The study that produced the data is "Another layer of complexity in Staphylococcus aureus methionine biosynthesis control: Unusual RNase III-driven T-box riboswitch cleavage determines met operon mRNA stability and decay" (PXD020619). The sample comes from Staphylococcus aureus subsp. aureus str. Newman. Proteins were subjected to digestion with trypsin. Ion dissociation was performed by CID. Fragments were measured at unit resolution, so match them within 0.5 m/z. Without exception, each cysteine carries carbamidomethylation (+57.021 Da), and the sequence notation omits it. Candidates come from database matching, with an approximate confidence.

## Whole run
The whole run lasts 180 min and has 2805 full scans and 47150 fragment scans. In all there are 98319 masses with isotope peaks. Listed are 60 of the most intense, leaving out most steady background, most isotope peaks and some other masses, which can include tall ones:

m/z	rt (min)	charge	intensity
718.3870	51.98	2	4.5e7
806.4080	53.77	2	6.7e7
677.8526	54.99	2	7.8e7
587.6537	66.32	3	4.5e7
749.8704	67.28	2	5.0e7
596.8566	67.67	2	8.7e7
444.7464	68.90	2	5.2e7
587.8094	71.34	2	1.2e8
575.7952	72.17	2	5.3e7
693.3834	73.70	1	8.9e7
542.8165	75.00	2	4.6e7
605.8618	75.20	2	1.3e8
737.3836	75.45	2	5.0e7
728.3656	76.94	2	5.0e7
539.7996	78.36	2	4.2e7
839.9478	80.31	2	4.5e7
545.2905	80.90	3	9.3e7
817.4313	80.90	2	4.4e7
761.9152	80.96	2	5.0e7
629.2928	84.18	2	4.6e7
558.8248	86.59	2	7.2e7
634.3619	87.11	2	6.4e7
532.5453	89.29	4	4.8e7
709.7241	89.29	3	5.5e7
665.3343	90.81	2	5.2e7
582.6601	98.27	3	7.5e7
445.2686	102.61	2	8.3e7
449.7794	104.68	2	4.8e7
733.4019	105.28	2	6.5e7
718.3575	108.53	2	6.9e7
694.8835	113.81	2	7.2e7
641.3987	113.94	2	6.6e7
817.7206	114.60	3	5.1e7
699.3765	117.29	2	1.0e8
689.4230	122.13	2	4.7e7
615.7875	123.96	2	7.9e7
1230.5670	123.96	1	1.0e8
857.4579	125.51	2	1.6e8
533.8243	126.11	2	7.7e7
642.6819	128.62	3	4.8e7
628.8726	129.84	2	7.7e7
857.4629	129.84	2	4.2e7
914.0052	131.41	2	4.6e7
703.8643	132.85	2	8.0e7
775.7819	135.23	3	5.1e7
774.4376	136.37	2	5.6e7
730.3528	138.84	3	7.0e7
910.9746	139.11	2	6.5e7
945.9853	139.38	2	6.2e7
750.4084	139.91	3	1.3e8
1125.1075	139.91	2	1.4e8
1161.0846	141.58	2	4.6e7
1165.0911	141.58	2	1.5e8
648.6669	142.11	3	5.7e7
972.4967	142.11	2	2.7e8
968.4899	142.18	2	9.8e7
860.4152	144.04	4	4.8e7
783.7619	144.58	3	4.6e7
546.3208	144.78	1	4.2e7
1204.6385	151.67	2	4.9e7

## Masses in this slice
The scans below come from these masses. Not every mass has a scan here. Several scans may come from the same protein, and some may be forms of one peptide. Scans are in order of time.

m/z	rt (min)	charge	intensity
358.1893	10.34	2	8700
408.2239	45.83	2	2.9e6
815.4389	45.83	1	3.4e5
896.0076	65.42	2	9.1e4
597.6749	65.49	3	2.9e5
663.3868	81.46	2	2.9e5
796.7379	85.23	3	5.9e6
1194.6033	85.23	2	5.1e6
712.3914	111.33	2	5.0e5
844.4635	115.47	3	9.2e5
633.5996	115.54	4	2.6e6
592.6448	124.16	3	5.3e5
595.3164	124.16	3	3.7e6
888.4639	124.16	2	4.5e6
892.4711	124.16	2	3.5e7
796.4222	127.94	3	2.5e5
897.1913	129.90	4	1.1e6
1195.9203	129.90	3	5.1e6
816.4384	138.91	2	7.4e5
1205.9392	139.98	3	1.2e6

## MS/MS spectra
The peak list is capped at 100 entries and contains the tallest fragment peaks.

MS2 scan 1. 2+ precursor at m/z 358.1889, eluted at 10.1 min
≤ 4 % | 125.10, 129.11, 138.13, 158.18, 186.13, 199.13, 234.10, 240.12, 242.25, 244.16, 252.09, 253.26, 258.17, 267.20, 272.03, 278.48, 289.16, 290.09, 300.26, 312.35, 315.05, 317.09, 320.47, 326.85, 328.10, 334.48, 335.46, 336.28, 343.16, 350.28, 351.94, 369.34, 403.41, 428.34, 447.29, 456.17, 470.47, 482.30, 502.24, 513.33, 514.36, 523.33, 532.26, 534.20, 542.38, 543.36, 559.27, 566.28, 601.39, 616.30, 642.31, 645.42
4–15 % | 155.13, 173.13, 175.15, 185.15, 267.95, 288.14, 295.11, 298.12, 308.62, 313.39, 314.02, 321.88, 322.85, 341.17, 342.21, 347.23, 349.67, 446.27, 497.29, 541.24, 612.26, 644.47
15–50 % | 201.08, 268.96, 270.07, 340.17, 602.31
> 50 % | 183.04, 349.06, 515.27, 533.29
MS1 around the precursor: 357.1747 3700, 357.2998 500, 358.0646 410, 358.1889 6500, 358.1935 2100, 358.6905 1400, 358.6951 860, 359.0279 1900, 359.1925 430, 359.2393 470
Rank 1: LSSDGTK[+8.0142] (0.95)
Peaks accounted for: 155.13 (y1); 173.13 (a2); 183.04 (b2-18); 201.08 (b2); 258.17 (y5^2); 270.07 (b3-18); 288.14 (b3); 349.06 (precursor-18^2); 497.29 (y5-18); 515.27 (y5); 602.31 (y6)

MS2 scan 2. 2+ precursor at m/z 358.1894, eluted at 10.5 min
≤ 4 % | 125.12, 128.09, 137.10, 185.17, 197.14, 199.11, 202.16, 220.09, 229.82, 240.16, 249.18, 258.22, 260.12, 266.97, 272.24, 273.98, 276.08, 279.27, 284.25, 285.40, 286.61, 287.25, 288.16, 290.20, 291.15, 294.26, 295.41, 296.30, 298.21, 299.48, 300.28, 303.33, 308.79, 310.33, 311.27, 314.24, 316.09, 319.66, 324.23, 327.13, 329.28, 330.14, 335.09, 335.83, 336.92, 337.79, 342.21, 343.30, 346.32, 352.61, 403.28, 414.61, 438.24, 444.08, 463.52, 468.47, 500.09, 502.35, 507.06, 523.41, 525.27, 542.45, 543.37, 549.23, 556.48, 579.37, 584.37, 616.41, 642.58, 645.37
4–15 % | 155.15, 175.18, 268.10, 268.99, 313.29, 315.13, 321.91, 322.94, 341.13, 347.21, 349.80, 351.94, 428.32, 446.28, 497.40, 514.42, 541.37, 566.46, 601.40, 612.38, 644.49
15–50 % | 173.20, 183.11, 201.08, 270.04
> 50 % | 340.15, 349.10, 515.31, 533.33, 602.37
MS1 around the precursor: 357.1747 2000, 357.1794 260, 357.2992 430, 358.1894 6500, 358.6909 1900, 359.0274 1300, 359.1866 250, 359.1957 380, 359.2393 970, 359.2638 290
The same precursor as scan 1 and at about the same time. Shared peaks include scan 1's b2, y1, y5 and y6.
Rank 1: LSSDGTK[+8.0142] (0.98)
Peaks accounted for: 155.15 (y1); 173.20 (a2); 183.11 (b2-18); 201.08 (b2); 313.29 (y3); 349.10 (precursor-18^2); 403.28 (b4); 428.32 (y4); 497.40 (y5-18); 515.31 (y5); 584.37 (y6-18); 602.37 (y6)

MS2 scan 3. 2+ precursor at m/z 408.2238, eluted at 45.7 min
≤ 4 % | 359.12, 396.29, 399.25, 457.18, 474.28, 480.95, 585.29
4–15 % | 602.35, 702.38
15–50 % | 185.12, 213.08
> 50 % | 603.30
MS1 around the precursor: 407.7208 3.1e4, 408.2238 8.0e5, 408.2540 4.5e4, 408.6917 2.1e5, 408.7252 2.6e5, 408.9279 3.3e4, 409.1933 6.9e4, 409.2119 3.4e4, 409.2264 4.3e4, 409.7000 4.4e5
Rank 1: LVEDGFK[+8.0142] (0.99)
Peaks accounted for: 185.12 (a2); 213.08 (b2); 359.12 (y3); 399.25 (precursor-18^2); 474.28 (y4); 585.29 (y5-18); 603.30 (y5); 702.38 (y6)

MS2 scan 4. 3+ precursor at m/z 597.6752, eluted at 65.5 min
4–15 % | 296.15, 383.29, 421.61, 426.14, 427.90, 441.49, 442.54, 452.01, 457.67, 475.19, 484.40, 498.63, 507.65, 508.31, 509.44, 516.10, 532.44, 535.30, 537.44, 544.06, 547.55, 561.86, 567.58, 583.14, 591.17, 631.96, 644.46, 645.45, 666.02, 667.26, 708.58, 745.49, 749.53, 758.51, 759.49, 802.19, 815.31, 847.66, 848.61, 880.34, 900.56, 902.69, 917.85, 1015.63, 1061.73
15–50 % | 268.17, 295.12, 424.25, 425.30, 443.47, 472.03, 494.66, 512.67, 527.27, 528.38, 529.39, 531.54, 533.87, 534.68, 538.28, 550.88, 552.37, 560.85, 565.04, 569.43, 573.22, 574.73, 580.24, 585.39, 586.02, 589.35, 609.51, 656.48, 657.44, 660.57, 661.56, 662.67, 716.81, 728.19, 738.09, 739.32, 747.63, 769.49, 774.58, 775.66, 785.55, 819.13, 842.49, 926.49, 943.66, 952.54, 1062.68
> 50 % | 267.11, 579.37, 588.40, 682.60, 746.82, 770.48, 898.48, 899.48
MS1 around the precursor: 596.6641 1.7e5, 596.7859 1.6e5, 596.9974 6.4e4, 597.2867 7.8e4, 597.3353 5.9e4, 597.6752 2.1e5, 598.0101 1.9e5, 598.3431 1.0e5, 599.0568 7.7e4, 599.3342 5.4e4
Rank 1: TNNK[+8.0142]VALVTGGAQGIGFK[+8.0142] (0.99)
Peaks accounted for: 631.96 (b13^2); 657.44 (y6); 660.57 (b14^2); 745.49 (b16^2); 749.53 (b7); 785.55 (y8); 819.13 (b17^2); 842.49 (y9); 848.61 (b8); 943.66 (y10)

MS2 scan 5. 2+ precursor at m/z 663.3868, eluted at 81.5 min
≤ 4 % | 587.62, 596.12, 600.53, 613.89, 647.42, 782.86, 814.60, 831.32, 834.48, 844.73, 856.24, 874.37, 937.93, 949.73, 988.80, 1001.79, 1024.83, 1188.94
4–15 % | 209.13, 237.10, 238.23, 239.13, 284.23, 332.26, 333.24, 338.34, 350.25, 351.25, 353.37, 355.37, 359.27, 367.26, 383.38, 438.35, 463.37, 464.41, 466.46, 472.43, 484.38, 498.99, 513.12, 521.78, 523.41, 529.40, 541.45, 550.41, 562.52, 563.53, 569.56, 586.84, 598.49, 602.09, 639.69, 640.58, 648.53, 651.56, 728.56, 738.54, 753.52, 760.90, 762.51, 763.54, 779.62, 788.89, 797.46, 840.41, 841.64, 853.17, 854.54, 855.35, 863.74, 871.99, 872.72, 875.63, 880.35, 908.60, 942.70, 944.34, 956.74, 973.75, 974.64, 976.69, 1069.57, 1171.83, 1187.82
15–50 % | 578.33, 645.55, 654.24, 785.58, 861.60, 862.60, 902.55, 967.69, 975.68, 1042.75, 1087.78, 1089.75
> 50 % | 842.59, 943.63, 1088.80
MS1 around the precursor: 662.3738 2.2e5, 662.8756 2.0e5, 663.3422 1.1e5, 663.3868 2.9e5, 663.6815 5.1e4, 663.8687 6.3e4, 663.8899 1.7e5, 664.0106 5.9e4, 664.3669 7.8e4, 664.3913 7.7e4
Relative to scan 4, the neutral mass is about 465.24 Da lighter. The peaks in common include that scan's y8, y9 and y10. Shifted by that mass: scan 4's b7 to 284.23 (b3 here), b8 to 383.38 (b4 here).
Rank 1: VALVTGGAQGIGFK[+8.0142] (0.99)
Peaks accounted for: 284.23 (b3); 355.37 (a4); 359.27 (y3); 383.38 (b4); 466.46 (b5-18); 472.43 (y4); 484.38 (b5); 523.41 (b6-18); 529.40 (y5); 541.45 (b6); 598.49 (b7); 651.56 (b8-18); 654.24 (precursor-18^2); 728.56 (y7); 779.62 (b9-18); 785.58 (y8); 797.46 (b9); 842.59 (y9); 854.54 (b10); 855.35 (b10 13C); 943.63 (y10); 949.73 (b11-18); 967.69 (b11); 1042.75 (y11); 1171.83 (b13)

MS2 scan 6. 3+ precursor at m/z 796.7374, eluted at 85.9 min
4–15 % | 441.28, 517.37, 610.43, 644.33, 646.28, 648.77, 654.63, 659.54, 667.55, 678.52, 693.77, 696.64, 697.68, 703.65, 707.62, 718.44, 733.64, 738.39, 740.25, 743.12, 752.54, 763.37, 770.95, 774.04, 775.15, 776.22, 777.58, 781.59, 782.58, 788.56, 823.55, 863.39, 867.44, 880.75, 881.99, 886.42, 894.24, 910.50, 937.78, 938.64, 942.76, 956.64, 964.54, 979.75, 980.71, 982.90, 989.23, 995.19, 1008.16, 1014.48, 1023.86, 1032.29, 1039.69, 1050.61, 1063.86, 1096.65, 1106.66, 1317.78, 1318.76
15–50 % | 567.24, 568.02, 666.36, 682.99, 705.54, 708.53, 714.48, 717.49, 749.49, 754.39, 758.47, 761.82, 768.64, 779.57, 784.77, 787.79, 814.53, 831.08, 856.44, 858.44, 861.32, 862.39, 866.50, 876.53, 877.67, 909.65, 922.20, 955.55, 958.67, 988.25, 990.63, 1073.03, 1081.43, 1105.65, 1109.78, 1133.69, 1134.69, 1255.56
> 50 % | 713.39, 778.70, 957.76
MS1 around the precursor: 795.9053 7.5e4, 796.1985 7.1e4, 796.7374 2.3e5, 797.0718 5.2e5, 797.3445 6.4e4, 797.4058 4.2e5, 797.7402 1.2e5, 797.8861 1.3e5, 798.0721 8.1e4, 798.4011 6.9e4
Rank 1: IINATSQAGVEGNPGLSLYCSTK[+8.0142] (0.99)
Peaks accounted for: 666.36 (y5); 667.55 (y5 13C); 705.54 (b15^2); 717.49 (y13^2); 831.08 (y16^2); 856.44 (b9); 866.50 (y7); 867.44 (y7 13C); 955.55 (b10); 956.64 (b10 13C); 1133.69 (y10); 1134.69 (y10 13C)

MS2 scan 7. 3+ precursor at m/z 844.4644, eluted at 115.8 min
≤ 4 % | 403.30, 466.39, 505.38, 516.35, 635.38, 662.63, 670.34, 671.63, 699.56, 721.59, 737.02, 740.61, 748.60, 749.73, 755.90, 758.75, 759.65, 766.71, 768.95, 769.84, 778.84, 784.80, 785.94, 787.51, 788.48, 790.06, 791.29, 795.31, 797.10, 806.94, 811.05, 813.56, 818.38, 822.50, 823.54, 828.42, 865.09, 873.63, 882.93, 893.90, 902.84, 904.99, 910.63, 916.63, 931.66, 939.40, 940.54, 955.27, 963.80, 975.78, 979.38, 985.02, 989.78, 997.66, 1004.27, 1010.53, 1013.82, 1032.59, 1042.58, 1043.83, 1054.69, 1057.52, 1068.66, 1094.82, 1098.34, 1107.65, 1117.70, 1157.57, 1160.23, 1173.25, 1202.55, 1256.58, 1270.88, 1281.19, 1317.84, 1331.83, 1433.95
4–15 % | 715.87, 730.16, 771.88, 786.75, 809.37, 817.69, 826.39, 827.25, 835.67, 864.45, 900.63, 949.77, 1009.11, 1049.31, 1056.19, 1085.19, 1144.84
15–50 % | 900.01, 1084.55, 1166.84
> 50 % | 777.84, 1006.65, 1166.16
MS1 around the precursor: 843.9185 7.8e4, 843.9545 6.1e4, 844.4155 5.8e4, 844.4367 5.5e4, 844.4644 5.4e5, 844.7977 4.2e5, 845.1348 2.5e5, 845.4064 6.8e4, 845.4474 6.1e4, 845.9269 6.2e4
Rank 1: TVYGVNVAGVLWGIQAAHEQFK[+8.0142]K[+8.0142] (0.90)
Peaks accounted for: 777.84 (y21^3); 827.25 (y14-18^2); 864.45 (y15^2); 900.01 (y16^2); 949.77 (y17^2); 1006.65 (y18^2); 1056.19 (y19^2); 1084.55 (y20^2); 1166.16 (y21^2)

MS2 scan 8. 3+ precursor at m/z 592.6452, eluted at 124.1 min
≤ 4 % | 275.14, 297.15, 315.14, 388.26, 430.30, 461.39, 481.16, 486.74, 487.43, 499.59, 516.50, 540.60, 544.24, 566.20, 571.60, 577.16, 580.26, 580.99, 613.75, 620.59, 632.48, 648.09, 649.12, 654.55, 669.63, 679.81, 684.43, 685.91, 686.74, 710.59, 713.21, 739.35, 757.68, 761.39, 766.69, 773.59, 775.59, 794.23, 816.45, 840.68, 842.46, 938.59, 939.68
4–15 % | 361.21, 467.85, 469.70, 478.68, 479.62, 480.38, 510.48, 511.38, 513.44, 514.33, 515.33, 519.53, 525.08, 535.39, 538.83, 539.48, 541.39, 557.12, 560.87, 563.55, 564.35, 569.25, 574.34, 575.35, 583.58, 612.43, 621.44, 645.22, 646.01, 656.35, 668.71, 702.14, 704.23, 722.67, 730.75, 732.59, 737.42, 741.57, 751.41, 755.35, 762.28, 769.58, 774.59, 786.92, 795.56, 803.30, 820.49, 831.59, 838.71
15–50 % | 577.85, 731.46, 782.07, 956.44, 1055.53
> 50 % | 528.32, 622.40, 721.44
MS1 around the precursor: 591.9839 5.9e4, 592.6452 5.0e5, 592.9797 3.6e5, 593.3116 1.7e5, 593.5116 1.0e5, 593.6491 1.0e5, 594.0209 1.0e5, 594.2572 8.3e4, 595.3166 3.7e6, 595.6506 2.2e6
Rank 1: VSQPEDVSNVVSFLAGK (0.99)
Peaks accounted for: 275.14 (y3); 297.15 (b3-18); 315.14 (b3); 388.26 (y4); 478.68 (b9^2); 528.32 (b10^2); 535.39 (y5); 577.85 (b11^2); 622.40 (y6); 656.35 (b6); 721.44 (y7); 731.46 (y14^2); 751.41 (b14^2); 755.35 (b7); 820.49 (y8); 842.46 (b8); 956.44 (b9); 1055.53 (b10)

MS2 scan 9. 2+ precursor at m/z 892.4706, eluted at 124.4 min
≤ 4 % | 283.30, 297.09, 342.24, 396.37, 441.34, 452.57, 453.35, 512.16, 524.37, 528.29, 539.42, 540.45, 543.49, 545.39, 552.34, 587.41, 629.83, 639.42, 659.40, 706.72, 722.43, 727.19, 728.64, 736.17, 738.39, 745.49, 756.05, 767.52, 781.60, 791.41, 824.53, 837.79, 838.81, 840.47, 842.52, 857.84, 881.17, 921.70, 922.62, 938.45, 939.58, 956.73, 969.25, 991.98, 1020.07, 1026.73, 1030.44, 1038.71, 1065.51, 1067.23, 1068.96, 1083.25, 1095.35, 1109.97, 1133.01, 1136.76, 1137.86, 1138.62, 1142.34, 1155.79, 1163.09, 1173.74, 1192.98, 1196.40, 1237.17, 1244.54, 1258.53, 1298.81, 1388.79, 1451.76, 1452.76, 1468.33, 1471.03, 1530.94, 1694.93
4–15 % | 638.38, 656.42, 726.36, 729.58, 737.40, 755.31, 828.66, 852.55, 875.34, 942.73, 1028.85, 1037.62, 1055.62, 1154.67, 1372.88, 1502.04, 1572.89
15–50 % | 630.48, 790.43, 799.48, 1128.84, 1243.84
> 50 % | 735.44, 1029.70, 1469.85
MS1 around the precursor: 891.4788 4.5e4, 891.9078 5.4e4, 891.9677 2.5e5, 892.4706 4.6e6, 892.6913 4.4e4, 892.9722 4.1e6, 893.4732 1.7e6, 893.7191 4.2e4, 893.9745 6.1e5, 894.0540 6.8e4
Against scan 8, this peptide measures about 8.01 Da heavier. Recurring here: that scan's b6, b7, b8 and b10. Shifted by that mass: scan 8's y3 to 283.30, y4 to 396.37, y5 to 543.49, y6 to 630.48, y7 to 729.58.
Rank 1: VSQPEDVSNVVSFLAGK[+8.0142] (0.99)
Peaks accounted for: 283.30 (y3); 396.37 (y4); 524.37 (b5-17); 543.49 (y5); 630.48 (y6); 638.38 (b6-18); 656.42 (b6); 729.58 (y7); 735.44 (y14^2); 737.40 (b7-18); 755.31 (b7); 790.43 (y15-18^2); 799.48 (y15^2); 824.53 (b8-18); 828.66 (y8); 842.52 (b8); 938.45 (b9-18); 942.73 (y9); 1029.70 (y10); 1037.62 (b10-18); 1055.62 (b10); 1128.84 (y11); 1136.76 (b11-18); 1137.86 (b11-18 13C); 1154.67 (b11); 1155.79 (b11 13C); 1243.84 (y12); 1372.88 (y13); 1388.79 (b13); 1469.85 (y14); 1471.03 (y14 13C); 1572.89 (b15)

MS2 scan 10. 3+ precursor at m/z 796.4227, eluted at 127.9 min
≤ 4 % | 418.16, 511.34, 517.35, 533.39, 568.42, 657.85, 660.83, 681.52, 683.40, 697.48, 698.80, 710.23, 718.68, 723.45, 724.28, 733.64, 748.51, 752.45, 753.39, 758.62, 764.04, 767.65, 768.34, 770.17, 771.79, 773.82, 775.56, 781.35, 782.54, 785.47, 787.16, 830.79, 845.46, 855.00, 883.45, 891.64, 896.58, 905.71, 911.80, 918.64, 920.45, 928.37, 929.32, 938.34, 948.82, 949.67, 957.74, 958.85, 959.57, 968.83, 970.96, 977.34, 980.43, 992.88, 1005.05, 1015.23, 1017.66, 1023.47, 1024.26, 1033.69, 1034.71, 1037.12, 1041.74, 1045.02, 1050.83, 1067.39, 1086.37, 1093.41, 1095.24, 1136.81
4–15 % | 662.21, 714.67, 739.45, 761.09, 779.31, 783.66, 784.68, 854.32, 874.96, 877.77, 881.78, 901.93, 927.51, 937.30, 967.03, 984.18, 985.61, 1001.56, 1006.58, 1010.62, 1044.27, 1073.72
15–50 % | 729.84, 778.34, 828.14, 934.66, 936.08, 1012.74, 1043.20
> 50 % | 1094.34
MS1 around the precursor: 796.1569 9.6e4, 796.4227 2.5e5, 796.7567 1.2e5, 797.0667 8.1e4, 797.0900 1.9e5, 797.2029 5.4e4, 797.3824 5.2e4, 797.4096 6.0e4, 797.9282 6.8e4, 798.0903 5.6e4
Against scan 7, this peptide measures about 144.13 Da lighter. Moved by the same mass, divided by the ion's charge: that scan's y16^2 to 828.14 (y15^2 here), y17^2 to 877.77 (y16^2 here), y18^2 to 934.66 (y17^2 here), y19^2 to 984.18 (y18^2 here), y20^2 to 1012.74 (y19^2 here).
Rank 1: TVYGVNVAGVLWGIQAAHEQFK (0.99)
Peaks accounted for: 729.84 (y20^3); 828.14 (y15^2); 877.77 (y16^2); 934.66 (y17^2); 984.18 (y18^2); 1012.74 (y19^2); 1094.34 (y20^2)

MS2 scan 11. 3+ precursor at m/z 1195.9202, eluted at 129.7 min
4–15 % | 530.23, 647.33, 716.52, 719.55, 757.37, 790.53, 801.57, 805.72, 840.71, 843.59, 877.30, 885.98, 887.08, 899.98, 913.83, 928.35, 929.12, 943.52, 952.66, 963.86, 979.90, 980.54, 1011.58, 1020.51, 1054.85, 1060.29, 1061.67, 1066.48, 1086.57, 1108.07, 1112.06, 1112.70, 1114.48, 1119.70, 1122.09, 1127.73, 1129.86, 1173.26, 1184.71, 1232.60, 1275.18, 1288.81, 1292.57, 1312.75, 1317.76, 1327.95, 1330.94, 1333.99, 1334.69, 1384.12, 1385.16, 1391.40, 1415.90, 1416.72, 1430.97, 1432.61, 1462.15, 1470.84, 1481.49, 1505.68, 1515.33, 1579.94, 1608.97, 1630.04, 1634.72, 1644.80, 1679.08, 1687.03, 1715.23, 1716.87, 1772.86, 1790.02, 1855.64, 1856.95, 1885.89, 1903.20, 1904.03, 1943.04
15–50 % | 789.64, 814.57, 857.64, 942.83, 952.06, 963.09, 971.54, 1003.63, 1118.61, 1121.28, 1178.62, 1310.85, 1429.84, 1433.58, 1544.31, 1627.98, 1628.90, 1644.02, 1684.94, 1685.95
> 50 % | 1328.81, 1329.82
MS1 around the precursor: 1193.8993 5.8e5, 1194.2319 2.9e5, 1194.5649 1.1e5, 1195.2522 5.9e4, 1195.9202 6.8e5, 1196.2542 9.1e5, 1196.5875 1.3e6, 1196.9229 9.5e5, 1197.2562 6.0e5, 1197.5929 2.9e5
Rank 1: QTAAQFGDFHVMVNNAGLGPTTPIDTITEEQFK[+8.0142] (0.99)
Peaks accounted for: 647.33 (b6); 801.57 (b8-18); 814.57 (y14^2); 857.64 (b16-18^2); 885.98 (b17-18^2); 928.35 (y17^2); 1003.63 (y8); 1086.57 (b10-17); 1118.61 (y9); 1119.70 (y9 13C); 1129.86 (b22^2); 1310.85 (y24^2 or y11-18); 1328.81 (y11); 1329.82 (y11 13C); 1429.84 (y12); 1430.97 (y12 13C); 1627.98 (y14); 1628.90 (y14 13C); 1679.08 (y31^2); 1684.94 (y15); 1685.95 (y15 13C)

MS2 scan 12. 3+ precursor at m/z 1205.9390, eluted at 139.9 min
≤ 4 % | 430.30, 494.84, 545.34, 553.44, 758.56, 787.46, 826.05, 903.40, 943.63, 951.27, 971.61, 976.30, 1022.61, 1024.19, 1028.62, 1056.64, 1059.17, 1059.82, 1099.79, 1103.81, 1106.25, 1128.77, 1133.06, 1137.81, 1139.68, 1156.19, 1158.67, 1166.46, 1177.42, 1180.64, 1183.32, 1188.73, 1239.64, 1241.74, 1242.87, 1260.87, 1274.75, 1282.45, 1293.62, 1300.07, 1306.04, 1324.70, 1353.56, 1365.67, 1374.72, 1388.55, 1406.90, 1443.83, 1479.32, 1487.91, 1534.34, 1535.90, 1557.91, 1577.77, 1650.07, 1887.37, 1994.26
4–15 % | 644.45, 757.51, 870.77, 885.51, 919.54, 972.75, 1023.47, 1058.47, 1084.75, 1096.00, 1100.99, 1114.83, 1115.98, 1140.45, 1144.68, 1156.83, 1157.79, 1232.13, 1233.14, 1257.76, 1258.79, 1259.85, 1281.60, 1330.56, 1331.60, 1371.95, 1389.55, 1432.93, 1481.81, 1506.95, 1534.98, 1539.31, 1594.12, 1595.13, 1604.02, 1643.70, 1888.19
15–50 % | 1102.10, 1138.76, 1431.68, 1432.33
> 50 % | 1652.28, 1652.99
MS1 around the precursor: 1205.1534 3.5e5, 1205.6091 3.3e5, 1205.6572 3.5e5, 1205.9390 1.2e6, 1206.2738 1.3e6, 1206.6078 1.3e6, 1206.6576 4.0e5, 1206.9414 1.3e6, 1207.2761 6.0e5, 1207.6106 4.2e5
Rank 1: VSQPEDVSNVVSFLAGK[+8.0142]DSDYITGQTIIVDGGMR[+10.0083] (0.90)
Peaks accounted for: 430.30 (y4); 545.34 (y5); 644.45 (y6); 757.51 (y7); 758.56 (y7 13C); 971.61 (y9); 1022.61 (y19^2); 1114.83 (y21^2 or b21-18^2); 1156.83 (y11); 1157.79 (y11 13C); 1239.64 (y12-18); 1241.74 (b12); 1242.87 (b12 13C); 1257.76 (y12); 1258.79 (y12 13C); 1281.60 (y24^2); 1388.55 (b13); 1431.68 (y27^2)

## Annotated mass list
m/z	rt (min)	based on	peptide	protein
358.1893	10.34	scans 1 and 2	LSSDGTK[+8.0142]	butA
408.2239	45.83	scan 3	LVEDGFK[+8.0142]	butA
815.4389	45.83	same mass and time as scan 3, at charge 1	LVEDGFK[+8.0142]	butA
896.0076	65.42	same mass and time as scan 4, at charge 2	TNNK[+8.0142]VALVTGGAQGIGFK[+8.0142]	butA
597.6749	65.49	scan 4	TNNK[+8.0142]VALVTGGAQGIGFK[+8.0142]	butA
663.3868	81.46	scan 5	VALVTGGAQGIGFK[+8.0142]	butA
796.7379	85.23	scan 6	IINATSQAGVEGNPGLSLYCSTK[+8.0142]	butA
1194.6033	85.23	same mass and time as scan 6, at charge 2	IINATSQAGVEGNPGLSLYCSTK[+8.0142]	butA
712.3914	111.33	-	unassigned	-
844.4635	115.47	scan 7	TVYGVNVAGVLWGIQAAHEQFK[+8.0142]K[+8.0142]	butA
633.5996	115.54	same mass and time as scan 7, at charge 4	TVYGVNVAGVLWGIQAAHEQFK[+8.0142]K[+8.0142]	butA
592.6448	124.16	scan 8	VSQPEDVSNVVSFLAGK	butA
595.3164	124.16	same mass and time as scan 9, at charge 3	VSQPEDVSNVVSFLAGK[+8.0142]	butA
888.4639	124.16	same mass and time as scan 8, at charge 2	VSQPEDVSNVVSFLAGK	butA
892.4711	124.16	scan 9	VSQPEDVSNVVSFLAGK[+8.0142]	butA
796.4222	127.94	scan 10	TVYGVNVAGVLWGIQAAHEQFK	butA
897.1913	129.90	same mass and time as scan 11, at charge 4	QTAAQFGDFHVMVNNAGLGPTTPIDTITEEQFK[+8.0142]	butA
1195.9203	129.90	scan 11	QTAAQFGDFHVMVNNAGLGPTTPIDTITEEQFK[+8.0142]	butA
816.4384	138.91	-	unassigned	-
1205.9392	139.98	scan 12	VSQPEDVSNVVSFLAGK[+8.0142]DSDYITGQTIIVDGGMR[+10.0083]	butA

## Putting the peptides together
- Scans 1, 2, 3, 4, 5, 6, 7, 8, 9, 10, 11 and 12: 10 peptides of Diacetyl reductase [(S)-acetoin forming] (butA, P66775). These scans cover residues 2-19, 24-30, 48-54, 74-129, 136-158 and 223-256 of its 258 residues.